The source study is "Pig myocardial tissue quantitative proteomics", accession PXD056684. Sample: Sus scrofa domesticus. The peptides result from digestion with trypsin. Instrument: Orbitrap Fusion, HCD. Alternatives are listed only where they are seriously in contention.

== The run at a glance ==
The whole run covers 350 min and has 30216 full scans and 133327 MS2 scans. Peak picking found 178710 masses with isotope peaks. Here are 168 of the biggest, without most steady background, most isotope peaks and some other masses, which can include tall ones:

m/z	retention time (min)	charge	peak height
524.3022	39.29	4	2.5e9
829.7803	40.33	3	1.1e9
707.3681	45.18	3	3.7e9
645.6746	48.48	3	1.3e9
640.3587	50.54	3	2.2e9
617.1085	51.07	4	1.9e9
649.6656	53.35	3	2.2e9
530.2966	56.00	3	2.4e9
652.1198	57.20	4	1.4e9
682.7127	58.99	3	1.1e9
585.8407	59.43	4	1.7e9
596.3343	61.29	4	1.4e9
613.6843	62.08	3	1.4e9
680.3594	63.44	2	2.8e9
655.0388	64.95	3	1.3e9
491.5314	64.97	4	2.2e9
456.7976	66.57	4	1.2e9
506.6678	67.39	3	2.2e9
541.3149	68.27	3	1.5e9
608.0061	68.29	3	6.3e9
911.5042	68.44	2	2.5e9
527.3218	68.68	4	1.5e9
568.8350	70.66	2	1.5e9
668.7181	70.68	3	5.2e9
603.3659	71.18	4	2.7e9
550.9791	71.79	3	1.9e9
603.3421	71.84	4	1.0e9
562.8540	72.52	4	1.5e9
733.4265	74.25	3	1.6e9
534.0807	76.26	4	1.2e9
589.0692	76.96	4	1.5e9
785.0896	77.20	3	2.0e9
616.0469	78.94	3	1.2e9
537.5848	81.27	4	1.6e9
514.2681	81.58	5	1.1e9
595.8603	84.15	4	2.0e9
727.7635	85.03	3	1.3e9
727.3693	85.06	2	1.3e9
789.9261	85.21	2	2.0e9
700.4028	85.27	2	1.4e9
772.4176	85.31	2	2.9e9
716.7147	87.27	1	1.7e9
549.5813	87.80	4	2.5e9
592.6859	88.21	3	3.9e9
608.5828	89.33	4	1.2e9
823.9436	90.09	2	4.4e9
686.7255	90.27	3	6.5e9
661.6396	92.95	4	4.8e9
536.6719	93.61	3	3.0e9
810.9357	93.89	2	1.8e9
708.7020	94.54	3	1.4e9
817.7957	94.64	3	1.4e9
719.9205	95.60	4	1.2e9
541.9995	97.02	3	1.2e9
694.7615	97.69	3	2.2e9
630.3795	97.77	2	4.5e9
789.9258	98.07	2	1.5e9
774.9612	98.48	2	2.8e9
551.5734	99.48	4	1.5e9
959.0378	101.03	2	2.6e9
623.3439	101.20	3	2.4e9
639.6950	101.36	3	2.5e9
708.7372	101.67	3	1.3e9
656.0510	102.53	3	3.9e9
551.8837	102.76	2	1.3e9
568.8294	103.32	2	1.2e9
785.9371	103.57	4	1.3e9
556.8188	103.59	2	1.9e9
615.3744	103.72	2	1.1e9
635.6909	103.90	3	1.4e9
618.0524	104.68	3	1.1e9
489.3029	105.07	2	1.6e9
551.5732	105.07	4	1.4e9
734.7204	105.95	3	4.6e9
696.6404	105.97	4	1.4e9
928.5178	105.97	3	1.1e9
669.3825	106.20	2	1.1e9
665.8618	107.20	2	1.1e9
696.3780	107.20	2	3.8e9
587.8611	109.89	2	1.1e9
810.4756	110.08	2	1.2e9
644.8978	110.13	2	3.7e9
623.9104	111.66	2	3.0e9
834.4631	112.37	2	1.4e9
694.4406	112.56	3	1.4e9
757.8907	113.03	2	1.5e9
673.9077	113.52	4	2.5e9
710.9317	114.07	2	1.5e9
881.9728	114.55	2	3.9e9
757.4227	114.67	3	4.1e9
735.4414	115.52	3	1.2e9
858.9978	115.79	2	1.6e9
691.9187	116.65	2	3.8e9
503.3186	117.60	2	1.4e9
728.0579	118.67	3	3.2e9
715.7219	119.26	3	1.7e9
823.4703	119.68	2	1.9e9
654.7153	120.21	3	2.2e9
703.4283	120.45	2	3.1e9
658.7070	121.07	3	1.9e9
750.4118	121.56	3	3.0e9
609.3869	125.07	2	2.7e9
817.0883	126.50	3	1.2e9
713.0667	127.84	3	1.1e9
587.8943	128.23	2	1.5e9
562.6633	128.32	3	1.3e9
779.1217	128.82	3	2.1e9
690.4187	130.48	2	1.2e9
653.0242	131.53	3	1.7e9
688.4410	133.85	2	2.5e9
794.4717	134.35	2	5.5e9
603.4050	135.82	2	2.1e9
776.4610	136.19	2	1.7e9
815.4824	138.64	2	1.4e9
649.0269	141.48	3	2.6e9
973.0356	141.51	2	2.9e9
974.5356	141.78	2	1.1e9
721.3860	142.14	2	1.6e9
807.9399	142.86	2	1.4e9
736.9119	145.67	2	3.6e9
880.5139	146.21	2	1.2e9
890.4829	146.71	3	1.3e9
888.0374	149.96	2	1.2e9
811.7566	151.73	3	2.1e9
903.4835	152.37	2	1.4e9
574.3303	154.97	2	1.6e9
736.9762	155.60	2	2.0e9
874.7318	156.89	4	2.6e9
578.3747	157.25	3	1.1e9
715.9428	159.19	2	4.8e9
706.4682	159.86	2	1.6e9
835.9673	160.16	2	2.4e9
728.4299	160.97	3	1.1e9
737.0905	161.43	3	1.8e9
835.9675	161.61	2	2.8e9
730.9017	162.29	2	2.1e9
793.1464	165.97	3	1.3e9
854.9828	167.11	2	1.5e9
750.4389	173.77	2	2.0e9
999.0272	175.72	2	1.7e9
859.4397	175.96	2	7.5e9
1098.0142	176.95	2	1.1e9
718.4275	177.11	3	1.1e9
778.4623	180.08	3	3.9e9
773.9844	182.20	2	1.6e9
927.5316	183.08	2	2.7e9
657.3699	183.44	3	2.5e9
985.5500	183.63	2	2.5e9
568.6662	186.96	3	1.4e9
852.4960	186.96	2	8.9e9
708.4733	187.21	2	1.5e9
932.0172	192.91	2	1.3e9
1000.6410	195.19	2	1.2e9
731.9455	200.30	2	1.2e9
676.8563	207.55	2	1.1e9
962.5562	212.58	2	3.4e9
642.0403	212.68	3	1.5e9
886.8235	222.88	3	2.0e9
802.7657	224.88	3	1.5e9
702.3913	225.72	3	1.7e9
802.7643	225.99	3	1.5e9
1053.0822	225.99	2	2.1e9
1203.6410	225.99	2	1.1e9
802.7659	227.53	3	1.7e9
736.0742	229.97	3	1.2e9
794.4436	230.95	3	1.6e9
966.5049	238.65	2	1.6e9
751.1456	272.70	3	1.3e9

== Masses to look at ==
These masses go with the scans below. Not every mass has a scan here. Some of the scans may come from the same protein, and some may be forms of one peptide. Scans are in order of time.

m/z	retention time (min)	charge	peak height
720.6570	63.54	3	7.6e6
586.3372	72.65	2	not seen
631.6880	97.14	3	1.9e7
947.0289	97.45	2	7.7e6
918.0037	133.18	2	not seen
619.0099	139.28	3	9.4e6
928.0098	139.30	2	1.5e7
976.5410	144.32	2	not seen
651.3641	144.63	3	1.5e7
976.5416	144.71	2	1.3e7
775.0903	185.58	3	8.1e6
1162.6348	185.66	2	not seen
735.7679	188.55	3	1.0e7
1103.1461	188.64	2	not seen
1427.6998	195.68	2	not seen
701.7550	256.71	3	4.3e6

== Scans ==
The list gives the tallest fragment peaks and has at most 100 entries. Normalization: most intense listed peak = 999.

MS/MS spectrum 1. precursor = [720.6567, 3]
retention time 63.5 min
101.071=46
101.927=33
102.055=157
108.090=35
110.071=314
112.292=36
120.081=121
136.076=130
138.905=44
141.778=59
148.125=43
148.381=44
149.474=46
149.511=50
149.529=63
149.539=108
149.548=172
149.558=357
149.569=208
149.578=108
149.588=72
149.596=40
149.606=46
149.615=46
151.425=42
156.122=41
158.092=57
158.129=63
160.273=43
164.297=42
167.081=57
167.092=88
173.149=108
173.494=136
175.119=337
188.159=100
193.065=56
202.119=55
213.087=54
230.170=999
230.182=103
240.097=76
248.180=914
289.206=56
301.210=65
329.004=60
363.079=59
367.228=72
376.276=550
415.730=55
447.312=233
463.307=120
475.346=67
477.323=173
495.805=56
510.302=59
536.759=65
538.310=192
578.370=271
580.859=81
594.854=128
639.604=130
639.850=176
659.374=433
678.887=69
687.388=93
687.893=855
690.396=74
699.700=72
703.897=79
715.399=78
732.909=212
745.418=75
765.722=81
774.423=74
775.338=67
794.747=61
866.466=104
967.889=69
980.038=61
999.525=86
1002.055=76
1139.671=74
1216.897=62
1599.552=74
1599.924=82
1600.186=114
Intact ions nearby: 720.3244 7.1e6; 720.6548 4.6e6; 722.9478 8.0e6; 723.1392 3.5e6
Call: none found

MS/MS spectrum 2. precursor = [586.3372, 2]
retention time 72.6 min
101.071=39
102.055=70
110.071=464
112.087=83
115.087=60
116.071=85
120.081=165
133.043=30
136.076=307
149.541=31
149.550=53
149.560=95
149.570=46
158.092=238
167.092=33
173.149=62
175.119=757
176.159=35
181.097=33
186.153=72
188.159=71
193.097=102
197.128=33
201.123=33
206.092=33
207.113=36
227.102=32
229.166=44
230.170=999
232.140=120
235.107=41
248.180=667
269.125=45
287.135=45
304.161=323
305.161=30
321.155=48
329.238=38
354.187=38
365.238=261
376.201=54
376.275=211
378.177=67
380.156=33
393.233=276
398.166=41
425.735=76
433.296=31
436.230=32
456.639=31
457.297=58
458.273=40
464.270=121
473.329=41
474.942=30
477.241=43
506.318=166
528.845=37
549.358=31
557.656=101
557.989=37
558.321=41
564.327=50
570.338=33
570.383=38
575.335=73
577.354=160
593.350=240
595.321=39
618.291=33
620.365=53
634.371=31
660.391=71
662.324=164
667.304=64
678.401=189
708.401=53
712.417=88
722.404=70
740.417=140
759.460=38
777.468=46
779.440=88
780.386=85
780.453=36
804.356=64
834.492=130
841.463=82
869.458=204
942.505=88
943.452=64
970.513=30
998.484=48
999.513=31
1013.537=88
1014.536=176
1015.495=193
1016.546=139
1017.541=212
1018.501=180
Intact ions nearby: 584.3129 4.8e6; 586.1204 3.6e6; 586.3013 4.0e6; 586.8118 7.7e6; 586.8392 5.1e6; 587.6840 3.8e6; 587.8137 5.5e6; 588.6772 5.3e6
Call: (+229.16)-YALTVGYR
Match confidence: confident
Not ruled out: none in contention
From: Aldo-keto reductase family 1 member A1 (AKR1A1, P50578)
Peak annotations: 175.12 y1; 595.32 y5; 708.40 y6; 779.44 y7; 393.23 b1; 464.27 b2; 577.35 b3; 678.40 b4; 777.47 b5; 834.49 b6; 158.09 y1-NH3; 321.16 y2-NH3; 378.18 y3-NH3; 477.24 y4-NH3; 660.39 b4-H2O; 759.46 b5-H2O; 365.24 a1; 549.36 a3; 112.09 immonium R-NH3; 136.08 immonium Y; 230.17 cleaved tag
Looks chimeric with: (+229.16)-YISFEER, 2+, precursor 586.81. Ions: 304.16 y2; 506.32 b2; 593.35 b3; 667.30 y5; 740.42 b4; 780.39 y6; 869.46 b5

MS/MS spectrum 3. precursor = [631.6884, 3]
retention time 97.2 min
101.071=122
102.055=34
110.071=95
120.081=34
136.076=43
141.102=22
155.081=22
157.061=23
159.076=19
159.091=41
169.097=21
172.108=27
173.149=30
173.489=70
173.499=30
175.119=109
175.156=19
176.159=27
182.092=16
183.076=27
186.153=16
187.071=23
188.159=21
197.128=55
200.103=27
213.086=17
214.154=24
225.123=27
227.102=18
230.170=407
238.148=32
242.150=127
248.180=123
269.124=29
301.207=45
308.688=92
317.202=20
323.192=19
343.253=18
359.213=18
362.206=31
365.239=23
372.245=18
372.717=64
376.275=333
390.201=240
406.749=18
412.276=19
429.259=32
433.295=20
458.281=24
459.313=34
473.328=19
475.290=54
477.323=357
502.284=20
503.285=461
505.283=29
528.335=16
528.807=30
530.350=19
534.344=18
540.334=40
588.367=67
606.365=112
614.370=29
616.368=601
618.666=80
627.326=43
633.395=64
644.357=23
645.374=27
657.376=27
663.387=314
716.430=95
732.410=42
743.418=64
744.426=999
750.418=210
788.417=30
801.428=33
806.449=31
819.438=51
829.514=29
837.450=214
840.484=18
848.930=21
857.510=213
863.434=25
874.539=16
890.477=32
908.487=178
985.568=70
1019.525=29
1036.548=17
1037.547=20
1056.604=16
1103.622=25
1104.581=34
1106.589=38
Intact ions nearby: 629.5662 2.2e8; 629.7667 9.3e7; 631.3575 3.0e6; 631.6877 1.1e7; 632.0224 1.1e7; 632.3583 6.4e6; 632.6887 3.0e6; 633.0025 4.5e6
Call: (+229.16)-C(+57.02)LLQIQASSGETK(+229.16)
Match confidence: confident
Not ruled out: none in contention
From: Mitochondrial carnitine/acylcarnitine carrier protein (SLC25A20, A0A8D1QS37)
Peak annotations: 376.28 y1; 477.32 y2; 606.37 y3; 663.39 y4; 750.42 y5; 837.45 y6; 908.49 y7; 1036.55 y8; 390.20 b1; 503.29 b2; 616.37 b3; 744.43 b4; 857.51 b5; 985.57 b6; 1056.60 b7; 459.31 y2-H2O; 645.37 y4-H2O; 323.19 y4-H2O++; 732.41 y5-H2O; 819.44 y6-H2O; 890.48 y7-H2O; 1019.53 y8-NH3; 840.48 b5-NH3; 362.21 a1; 475.29 a2; 716.43 a4; 829.51 a5; 159.08 internal-AS; 172.11 internal-QA-CO; 187.07 internal-GE; 200.10 internal-QA; 214.15 internal-LQ-CO; 242.15 internal-LQ; 101.07 immonium Q; 102.06 immonium E; 230.17 cleaved tag; 1037.55 y8 isotope

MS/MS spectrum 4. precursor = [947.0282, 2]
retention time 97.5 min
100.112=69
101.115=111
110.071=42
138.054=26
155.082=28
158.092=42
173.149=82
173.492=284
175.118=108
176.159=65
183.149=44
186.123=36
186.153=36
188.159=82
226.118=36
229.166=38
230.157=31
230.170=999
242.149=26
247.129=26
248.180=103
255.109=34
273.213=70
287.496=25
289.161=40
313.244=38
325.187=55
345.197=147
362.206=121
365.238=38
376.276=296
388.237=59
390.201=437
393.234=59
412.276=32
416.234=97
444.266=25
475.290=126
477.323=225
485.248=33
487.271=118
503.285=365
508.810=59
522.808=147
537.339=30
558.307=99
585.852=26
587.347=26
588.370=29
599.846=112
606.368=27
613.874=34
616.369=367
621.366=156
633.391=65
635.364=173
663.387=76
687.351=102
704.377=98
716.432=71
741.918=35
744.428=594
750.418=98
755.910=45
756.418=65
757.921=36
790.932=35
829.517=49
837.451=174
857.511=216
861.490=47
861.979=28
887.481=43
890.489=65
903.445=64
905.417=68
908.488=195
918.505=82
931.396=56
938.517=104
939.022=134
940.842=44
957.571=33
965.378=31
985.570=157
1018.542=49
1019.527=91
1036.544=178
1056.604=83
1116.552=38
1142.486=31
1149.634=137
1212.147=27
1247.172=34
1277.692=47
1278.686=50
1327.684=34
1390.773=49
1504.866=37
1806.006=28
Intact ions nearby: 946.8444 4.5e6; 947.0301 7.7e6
Same neutral mass as scan 3, in a different charge state and at about the same time. Recurring here: scan 3's y1, y2, y3, y4, y5, y6, y7 and y8.
Call: (+229.16)-C(+57.02)LLQIQASSGETK(+229.16)
Match confidence: confident
Not ruled out: none in contention
From: Mitochondrial carnitine/acylcarnitine carrier protein (SLC25A20, A0A8D1QS37)
Peak annotations: 376.28 y1; 477.32 y2; 606.37 y3; 663.39 y4; 750.42 y5; 837.45 y6; 908.49 y7; 1036.54 y8; 1149.63 y9; 1277.69 y10; 1390.77 y11; 390.20 b1; 503.29 b2; 616.37 b3; 744.43 b4; 857.51 b5; 985.57 b6; 1056.60 b7; 1018.54 y8-H2O; 1019.53 y8-NH3; 362.21 a1; 475.29 a2; 588.37 a3; 716.43 a4; 829.52 a5; 957.57 a6; 938.52 precursor-NH3++; 242.15 internal-LQ; 230.17 cleaved tag; 939.02 precursor-NH3++ isotope; 1278.69 y10 isotope
Looks chimeric with: (+229.16)-DAAAEK(+229.16)PGAPGSPLNVQC(+57.02)LNVNR, 3+, precursor 946.18. Ions: 175.12 y1; 289.16 y2; 416.23 b2; 487.27 b3; 558.31 b4; 687.35 b5; 903.45 y7; 1116.55 y9

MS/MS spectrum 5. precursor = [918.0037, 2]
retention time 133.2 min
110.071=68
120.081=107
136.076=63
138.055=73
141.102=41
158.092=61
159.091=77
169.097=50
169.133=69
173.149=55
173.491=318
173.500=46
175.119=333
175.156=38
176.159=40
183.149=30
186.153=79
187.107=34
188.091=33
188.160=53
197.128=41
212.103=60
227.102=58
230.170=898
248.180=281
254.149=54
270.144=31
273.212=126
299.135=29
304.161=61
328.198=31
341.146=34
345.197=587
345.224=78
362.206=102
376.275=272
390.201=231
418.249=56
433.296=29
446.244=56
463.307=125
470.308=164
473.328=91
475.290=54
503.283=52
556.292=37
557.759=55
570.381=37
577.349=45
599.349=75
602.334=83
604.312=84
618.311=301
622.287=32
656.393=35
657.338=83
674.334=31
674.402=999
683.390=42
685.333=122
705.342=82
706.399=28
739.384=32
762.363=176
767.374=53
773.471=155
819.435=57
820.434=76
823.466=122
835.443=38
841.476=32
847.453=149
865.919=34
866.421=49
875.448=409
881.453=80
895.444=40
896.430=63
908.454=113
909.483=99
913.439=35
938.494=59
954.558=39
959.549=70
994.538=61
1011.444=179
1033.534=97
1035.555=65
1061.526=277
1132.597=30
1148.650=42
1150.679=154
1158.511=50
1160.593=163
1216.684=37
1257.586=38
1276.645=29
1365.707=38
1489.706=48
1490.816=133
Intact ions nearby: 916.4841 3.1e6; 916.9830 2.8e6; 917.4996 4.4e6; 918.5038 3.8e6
Call: (+229.16)-DPNEPVLLEEPVVR
Match confidence: leaning
Not ruled out: none in contention
From: a variant or close relative of Aldo-keto reductase family 1 member A1 (AKR1A1, P50578), if the peptide is right
Peak annotations: 175.12 y1; 470.31 y4; 599.35 y5; 841.48 y7; 954.56 y8; 1150.68 y10; 1490.82 y13; 345.20 b1; 556.29 b3; 685.33 b4; 881.45 b6; 994.54 b7; 1365.71 b10; 158.09 y1-NH3; 823.47 y7-H2O; 657.34 a4; 230.17 cleaved tag

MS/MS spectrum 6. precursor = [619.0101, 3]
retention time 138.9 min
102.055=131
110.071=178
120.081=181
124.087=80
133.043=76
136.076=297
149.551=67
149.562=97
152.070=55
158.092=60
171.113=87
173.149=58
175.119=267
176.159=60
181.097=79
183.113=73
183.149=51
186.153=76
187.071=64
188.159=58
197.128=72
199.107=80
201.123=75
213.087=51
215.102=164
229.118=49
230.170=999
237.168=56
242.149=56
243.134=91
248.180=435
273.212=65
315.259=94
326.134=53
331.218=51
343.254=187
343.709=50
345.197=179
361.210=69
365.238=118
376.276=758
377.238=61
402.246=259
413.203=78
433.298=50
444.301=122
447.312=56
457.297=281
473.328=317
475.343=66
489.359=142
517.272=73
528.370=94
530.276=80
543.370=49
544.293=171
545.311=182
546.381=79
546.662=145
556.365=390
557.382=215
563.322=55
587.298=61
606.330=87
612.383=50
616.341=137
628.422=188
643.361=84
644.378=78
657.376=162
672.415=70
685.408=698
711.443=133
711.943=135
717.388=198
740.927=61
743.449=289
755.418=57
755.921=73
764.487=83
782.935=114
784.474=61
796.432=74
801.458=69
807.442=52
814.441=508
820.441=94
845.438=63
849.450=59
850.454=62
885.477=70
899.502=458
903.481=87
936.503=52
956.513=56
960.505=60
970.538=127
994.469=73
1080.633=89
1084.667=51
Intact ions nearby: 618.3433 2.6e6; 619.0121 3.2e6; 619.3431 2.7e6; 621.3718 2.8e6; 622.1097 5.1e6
Call: (+229.16)-LNVEVDAAPTVDLNR
Match confidence: confident
Not ruled out: none in contention
Peak annotations: 175.12 y1; 402.25 y3; 517.27 y4; 616.34 y5; 717.39 y6; 814.44 y7; 885.48 y8; 956.51 y9; 343.25 b1; 457.30 b2; 556.37 b3; 685.41 b4; 784.47 b5; 899.50 b6; 970.54 b7; 158.09 y1-NH3; 796.43 y7-H2O; 315.26 a1; 528.37 a3; 413.20 internal-PTVD; 102.06 immonium E; 230.17 cleaved tag

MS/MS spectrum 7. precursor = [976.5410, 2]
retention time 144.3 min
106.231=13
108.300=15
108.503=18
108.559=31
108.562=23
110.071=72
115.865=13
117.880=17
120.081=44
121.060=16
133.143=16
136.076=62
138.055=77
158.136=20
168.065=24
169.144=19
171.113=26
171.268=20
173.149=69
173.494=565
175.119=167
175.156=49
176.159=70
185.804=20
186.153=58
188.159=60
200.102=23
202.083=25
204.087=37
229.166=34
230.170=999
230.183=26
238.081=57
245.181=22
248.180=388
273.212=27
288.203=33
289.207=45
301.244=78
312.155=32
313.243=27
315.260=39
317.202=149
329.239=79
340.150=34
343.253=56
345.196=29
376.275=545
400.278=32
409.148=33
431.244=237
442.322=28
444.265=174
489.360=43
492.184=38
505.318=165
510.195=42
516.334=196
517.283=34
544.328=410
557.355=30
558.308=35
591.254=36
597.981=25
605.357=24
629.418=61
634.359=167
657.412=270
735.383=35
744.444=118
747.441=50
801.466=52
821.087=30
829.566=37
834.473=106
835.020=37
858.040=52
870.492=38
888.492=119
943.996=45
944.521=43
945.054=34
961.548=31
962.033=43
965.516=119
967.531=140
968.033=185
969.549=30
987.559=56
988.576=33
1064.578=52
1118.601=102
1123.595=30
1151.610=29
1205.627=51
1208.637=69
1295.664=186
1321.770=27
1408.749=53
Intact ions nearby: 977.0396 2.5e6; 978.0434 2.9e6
Call: (+229.16)-SNLISGSVMSIEEK(+229.16)
Match confidence: confident
Not ruled out: none in contention
From: Prenylcysteine oxidase 1 (PCYOX1, A0A0B8S035)
Peak annotations: 376.28 y1; 505.32 y2; 634.36 y3; 747.44 y4; 834.47 y5; 965.52 y6; 1064.58 y7; 1151.61 y8; 1208.64 y9; 1295.66 y10; 1408.75 y11; 317.20 b1; 431.24 b2; 544.33 b3; 657.41 b4; 744.44 b5; 801.47 b6; 888.49 b7; 987.56 b8; 1118.60 b9; 1205.63 b10; 870.49 b7-H2O; 969.55 b8-H2O; 289.21 a1; 516.33 a3; 629.42 a4; 967.53 precursor-H2O++; 968.03 precursor-NH3++; 230.17 cleaved tag

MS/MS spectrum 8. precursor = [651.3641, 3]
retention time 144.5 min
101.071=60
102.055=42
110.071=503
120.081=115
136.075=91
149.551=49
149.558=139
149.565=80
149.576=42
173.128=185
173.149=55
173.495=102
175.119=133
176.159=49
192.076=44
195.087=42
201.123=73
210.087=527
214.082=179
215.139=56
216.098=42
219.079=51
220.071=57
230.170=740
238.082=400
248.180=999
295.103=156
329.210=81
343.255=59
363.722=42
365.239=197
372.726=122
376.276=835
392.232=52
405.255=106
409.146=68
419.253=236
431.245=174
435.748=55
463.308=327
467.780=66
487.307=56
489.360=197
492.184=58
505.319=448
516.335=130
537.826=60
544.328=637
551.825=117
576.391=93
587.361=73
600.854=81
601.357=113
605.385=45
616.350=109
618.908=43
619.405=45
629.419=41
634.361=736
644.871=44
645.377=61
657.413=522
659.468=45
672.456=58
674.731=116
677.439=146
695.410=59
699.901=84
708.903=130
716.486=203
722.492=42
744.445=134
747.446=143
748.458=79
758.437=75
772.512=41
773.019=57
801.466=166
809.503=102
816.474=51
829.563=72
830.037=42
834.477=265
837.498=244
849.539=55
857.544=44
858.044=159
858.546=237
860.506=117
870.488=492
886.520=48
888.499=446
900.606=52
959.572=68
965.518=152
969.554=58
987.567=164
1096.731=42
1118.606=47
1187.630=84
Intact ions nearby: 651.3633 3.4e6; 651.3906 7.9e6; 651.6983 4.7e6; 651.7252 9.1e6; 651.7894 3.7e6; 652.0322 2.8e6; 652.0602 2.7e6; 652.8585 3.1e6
Same neutral mass as scan 7, at another charge and at about the same time. The peaks in common include that scan's b8, b9, y1, y2, y3, y4, y5 and y6.
Call: (+229.16)-SNLISGSVMSIEEK(+229.16)
Match confidence: confident
Not ruled out: none in contention
From: Prenylcysteine oxidase 1 (PCYOX1, A0A0B8S035)
Peak annotations: 376.28 y1; 505.32 y2; 634.36 y3; 747.45 y4; 834.48 y5; 965.52 y6; 431.25 b2; 544.33 b3; 657.41 b4; 744.45 b5; 801.47 b6; 888.50 b7; 987.57 b8; 1118.61 b9; 487.31 y2-H2O; 616.35 y3-H2O; 816.47 y5-H2O; 870.49 b7-H2O; 969.55 b8-H2O; 1187.63 b10-H2O; 516.34 a3; 629.42 a4; 860.51 a7; 959.57 a8; 102.06 immonium E; 230.17 cleaved tag

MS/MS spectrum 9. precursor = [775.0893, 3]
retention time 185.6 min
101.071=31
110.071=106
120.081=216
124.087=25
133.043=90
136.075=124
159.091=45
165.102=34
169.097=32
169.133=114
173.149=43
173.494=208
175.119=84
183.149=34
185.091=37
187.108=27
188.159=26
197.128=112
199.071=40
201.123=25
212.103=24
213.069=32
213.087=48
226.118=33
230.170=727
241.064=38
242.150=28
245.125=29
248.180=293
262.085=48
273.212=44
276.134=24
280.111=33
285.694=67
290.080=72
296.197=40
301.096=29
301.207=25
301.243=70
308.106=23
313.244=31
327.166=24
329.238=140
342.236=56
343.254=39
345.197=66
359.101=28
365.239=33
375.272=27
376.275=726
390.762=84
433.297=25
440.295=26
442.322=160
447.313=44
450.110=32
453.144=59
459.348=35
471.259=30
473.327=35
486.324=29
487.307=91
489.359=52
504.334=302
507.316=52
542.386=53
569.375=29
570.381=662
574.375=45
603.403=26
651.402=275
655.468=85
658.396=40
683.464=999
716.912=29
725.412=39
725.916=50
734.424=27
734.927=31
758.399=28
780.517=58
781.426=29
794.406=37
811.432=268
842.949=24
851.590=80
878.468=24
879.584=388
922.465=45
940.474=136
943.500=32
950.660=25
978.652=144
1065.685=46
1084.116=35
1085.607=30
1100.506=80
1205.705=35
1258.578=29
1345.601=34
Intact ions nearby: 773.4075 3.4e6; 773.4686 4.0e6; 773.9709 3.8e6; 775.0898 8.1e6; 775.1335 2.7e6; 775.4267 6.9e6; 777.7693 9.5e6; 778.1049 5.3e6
Call: (+229.16)-VLQLPVVSGTC(+57.02)EC(+57.02)FQK(+229.16)
Match confidence: confident
Not ruled out: none in contention
From: Perilipin 1 (A0A8D1AJ44)
Peak annotations: 376.28 y1; 504.33 y2; 651.40 y3; 811.43 y4; 940.47 y5; 1100.51 y6; 1258.58 y8; 1345.60 y9; 329.24 b1; 442.32 b2; 570.38 b3; 683.46 b4; 780.52 b5; 879.58 b6; 978.65 b7; 1065.69 b8; 486.32 y2-H2O; 487.31 y2-NH3; 794.41 y4-NH3; 922.47 y5-H2O; 301.24 a1; 542.39 a3; 655.47 a4; 851.59 a6; 950.66 a7; 169.10 internal-VS-H2O; 169.13 internal-PV-CO; 187.11 internal-VS; 197.13 internal-PV; 242.15 internal-LQ; 262.09 internal-TC(+57.02); 276.13 internal-FQ; 280.11 internal-C(+57.02)F-CO; 290.08 internal-C(+57.02)E; 296.20 internal-PVV; 308.11 internal-C(+57.02)F; 450.11 internal-C(+57.02)EC(+57.02); 101.07 immonium Q; 120.08 immonium F; 133.04 immonium C(cam); 230.17 cleaved tag

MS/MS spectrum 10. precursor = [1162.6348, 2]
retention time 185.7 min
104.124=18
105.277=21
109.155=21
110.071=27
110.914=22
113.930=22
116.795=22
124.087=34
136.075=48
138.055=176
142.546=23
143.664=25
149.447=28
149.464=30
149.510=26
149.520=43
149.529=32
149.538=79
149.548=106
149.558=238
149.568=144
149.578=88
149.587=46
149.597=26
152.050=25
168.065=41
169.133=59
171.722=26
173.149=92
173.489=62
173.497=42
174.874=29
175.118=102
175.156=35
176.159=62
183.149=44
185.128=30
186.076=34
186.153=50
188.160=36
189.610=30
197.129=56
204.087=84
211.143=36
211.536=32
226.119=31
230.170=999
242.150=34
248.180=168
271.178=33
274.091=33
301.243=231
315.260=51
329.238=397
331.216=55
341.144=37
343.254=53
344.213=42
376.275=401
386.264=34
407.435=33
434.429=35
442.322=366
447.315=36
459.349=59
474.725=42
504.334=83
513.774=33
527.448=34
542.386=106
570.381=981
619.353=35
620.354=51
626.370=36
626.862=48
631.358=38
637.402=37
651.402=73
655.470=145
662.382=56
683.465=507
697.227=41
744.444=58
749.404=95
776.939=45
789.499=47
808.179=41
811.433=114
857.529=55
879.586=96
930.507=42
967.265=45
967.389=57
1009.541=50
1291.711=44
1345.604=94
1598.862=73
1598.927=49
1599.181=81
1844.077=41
Call: (+229.16)-VLQLPVVSGTC(+57.02)EC(+57.02)FQK(+229.16) selected as M+1
Match confidence: confident
Not ruled out: none in contention
From: Perilipin 1 (A0A8D1AJ44)
Peak annotations: 376.28 y1; 504.33 y2; 651.40 y3; 811.43 y4; 1345.60 y9; 329.24 b1; 442.32 b2; 570.38 b3; 683.47 b4; 879.59 b6; 301.24 a1; 542.39 a3; 655.47 a4; 230.17 cleaved tag

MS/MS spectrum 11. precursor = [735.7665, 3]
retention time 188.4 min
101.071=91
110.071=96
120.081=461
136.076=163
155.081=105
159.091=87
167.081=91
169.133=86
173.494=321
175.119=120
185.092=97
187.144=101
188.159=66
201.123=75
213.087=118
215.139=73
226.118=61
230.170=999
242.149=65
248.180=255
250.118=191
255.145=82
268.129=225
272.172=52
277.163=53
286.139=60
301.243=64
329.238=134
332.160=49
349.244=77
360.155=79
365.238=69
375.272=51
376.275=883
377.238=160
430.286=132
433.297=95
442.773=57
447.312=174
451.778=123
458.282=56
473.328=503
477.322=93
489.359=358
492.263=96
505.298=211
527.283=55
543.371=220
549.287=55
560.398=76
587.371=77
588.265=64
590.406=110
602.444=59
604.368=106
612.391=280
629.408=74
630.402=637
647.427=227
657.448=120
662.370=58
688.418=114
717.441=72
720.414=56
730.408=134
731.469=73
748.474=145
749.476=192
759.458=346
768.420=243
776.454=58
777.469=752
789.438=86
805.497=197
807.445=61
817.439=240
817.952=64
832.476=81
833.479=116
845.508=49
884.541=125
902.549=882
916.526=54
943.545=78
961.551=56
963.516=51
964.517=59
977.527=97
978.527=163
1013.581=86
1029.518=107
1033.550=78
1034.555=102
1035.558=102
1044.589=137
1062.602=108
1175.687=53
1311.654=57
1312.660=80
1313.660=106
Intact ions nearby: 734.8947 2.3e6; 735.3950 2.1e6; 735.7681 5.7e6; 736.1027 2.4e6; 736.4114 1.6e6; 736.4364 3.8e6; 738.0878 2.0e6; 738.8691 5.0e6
Call: (+229.16)-VTLSFPSTLQPGTGTLK(+229.16)
Match confidence: confident
Not ruled out: none in contention
From: Aminopeptidase (NPEPPS, A0A8D1IV89)
Peak annotations: 376.28 y1; 489.36 y2; 590.41 y3; 647.43 y4; 748.47 y5; 805.50 y6; 902.55 y7; 451.78 y7++; 329.24 b1; 430.29 b2; 543.37 b3; 630.40 b4; 777.47 b5; 961.55 b7; 1062.60 b8; 1175.69 b9; 884.54 y7-H2O; 442.77 y7-H2O++; 1013.58 y8-NH3; 612.39 b4-H2O; 759.46 b5-H2O; 943.55 b7-H2O; 1044.59 b8-H2O; 301.24 a1; 749.48 a5; 155.08 internal-PG; 167.08 internal-PS-H2O; 185.09 internal-PS; 187.14 internal-TL-CO; 201.12 internal-LS; 215.14 internal-TL; 226.12 internal-QP; 242.15 internal-LQ; 268.13 internal-PST-H2O; 286.14 internal-PST; 332.16 internal-SFP; 527.28 internal-PSTLQ; 101.07 immonium Q; 120.08 immonium F; 230.17 cleaved tag
Looks chimeric with: (+229.16)-FDGILGMAYPR, 2+, precursor 734.90. Ions: 175.12 y1; 272.17 y2; 492.26 b2; 549.29 b3; 662.37 b4; 832.48 b6; 963.52 b7; 977.53 y9; 1034.56 b8

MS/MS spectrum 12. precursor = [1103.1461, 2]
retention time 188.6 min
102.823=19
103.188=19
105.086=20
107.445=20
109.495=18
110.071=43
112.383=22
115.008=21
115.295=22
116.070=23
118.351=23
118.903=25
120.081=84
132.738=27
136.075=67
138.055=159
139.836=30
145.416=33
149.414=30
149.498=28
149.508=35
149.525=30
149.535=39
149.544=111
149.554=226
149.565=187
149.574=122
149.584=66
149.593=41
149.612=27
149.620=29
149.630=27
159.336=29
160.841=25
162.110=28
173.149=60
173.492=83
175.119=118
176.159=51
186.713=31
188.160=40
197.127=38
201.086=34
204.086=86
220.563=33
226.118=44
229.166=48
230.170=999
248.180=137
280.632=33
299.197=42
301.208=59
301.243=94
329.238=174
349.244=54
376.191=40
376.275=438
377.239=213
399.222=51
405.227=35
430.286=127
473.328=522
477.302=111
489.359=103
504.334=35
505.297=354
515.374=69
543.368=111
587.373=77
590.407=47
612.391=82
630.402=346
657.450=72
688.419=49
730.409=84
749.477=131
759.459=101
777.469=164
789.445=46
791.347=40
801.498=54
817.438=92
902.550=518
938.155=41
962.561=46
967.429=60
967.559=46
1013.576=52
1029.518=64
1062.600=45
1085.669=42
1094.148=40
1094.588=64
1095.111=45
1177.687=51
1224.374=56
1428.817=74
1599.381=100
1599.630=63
The same neutral mass as scan 11, in a different charge state and at about the same time. Shared peaks include scan 11's b3, b4, b5, b8, y1, y2, y3 and y7.
Call: (+229.16)-VTLSFPSTLQPGTGTLK(+229.16)
Match confidence: confident
Not ruled out: none in contention
From: Aminopeptidase (NPEPPS, A0A8D1IV89)
Peak annotations: 376.28 y1; 489.36 y2; 590.41 y3; 902.55 y7; 1428.82 y12; 329.24 b1; 430.29 b2; 543.37 b3; 630.40 b4; 777.47 b5; 1062.60 b8; 1013.58 y8-NH3; 612.39 b4-H2O; 759.46 b5-H2O; 301.24 a1; 515.37 a3; 749.48 a5; 1094.15 precursor-H2O++; 399.22 internal-PSTL; 120.08 immonium F; 230.17 cleaved tag

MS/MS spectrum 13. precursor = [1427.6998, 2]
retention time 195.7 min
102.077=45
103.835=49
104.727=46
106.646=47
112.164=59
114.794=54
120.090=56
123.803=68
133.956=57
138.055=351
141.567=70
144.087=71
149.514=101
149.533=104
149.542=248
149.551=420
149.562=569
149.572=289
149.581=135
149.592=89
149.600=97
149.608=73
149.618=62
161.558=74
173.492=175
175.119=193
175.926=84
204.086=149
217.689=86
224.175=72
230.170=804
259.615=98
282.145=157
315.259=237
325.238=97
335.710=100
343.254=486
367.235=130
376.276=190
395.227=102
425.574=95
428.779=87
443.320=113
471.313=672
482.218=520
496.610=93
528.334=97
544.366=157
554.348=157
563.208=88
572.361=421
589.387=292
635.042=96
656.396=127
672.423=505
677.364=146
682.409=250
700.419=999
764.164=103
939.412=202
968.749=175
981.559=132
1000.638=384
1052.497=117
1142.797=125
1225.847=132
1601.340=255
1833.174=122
Call: (+229.16)-LQTQPPSLPGQPPMYSGTFDC(+57.02)FR selected as M+1
Match confidence: fairly confident
Not ruled out: none in contention
From: Mitochondrial carnitine/acylcarnitine carrier protein (SLC25A20, A0A8D1QS37)
Peak annotations: 175.12 y1; 482.22 y3; 343.25 b1; 471.31 b2; 572.36 b3; 700.42 b4; 981.56 b7; 554.35 b3-H2O; 682.41 b4-H2O; 315.26 a1; 443.32 a2; 544.37 a3; 672.42 a4; 282.15 internal-PPS; 395.23 internal-PPSL; 230.17 cleaved tag

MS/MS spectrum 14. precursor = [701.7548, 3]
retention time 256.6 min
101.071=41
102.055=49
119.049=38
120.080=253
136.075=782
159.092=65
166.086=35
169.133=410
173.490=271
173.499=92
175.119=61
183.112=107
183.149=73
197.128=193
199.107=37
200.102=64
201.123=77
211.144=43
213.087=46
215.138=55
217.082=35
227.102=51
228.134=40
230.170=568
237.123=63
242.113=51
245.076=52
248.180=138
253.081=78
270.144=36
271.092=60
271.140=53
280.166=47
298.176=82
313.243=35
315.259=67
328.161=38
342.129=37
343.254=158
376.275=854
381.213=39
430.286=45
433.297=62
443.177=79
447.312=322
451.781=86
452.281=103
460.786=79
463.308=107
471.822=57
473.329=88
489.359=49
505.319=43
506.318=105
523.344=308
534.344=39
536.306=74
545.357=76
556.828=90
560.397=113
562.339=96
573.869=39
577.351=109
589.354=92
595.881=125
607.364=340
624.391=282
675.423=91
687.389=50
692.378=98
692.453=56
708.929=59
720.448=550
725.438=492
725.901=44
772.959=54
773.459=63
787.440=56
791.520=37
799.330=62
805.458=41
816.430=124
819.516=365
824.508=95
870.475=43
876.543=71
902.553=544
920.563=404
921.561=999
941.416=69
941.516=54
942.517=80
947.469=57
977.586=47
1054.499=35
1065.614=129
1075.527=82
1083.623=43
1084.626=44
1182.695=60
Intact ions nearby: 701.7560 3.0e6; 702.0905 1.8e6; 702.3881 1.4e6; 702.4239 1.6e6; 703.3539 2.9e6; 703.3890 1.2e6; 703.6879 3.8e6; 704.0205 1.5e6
Call: (+229.16)-LYTLVTYVPVTTFK(+229.16)
Match confidence: confident
Not ruled out: none in contention
From: Large ribosomal subunit protein eL31 (RPL31, P62901)
Peak annotations: 376.28 y1; 523.34 y2; 624.39 y3; 725.44 y4; 824.51 y5; 921.56 y6; 343.25 b1; 506.32 b2; 607.36 b3; 720.45 b4; 819.52 b5; 920.56 b6; 1083.62 b7; 1182.70 b8; 452.28 y6-H2O++; 589.35 b3-H2O; 902.55 b6-H2O; 1065.61 b7-H2O; 315.26 a1; 692.45 a4; 791.52 a5; 169.13 internal-VP-CO; 183.11 internal-VT-H2O; 197.13 internal-VP; 201.12 internal-VT; 215.14 internal-TL; 280.17 internal-PVT-H2O; 298.18 internal-PVT; 120.08 immonium F; 136.08 immonium Y; 230.17 cleaved tag; 1084.63 b7 isotope

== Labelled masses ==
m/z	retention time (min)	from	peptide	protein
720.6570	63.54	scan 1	no label	-
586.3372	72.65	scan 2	(+229.16)-YALTVGYR	AKR1A1
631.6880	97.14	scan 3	(+229.16)-C(+57.02)LLQIQASSGETK(+229.16)	SLC25A20
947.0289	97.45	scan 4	(+229.16)-C(+57.02)LLQIQASSGETK(+229.16)	SLC25A20
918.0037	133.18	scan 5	(+229.16)-DPNEPVLLEEPVVR (uncertain)	a variant or close relative of AKR1A1, if the peptide is right
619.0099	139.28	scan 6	(+229.16)-LNVEVDAAPTVDLNR	-
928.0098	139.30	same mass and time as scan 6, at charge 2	(+229.16)-LNVEVDAAPTVDLNR	-
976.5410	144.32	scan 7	(+229.16)-SNLISGSVMSIEEK(+229.16)	PCYOX1
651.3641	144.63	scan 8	(+229.16)-SNLISGSVMSIEEK(+229.16)	PCYOX1
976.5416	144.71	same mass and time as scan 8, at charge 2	(+229.16)-SNLISGSVMSIEEK(+229.16)	PCYOX1
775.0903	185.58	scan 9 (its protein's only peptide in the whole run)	(+229.16)-VLQLPVVSGTC(+57.02)EC(+57.02)FQK(+229.16)	Perilipin 1 (A0A8D1AJ44) (rests on one peptide)
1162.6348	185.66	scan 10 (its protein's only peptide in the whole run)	(+229.16)-VLQLPVVSGTC(+57.02)EC(+57.02)FQK(+229.16) selected as M+1	Perilipin 1 (A0A8D1AJ44) (rests on one peptide)
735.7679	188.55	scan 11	(+229.16)-VTLSFPSTLQPGTGTLK(+229.16)	NPEPPS
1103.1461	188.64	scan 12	(+229.16)-VTLSFPSTLQPGTGTLK(+229.16)	NPEPPS
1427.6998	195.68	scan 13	(+229.16)-LQTQPPSLPGQPPMYSGTFDC(+57.02)FR selected as M+1	SLC25A20
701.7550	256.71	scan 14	(+229.16)-LYTLVTYVPVTTFK(+229.16)	RPL31

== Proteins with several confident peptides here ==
- Scans 3, 4 and 13: 2 peptides of Mitochondrial carnitine/acylcarnitine carrier protein (SLC25A20, A0A8D1QS37). These scans cover residues 38-60 and 136-148 of its 301 residues.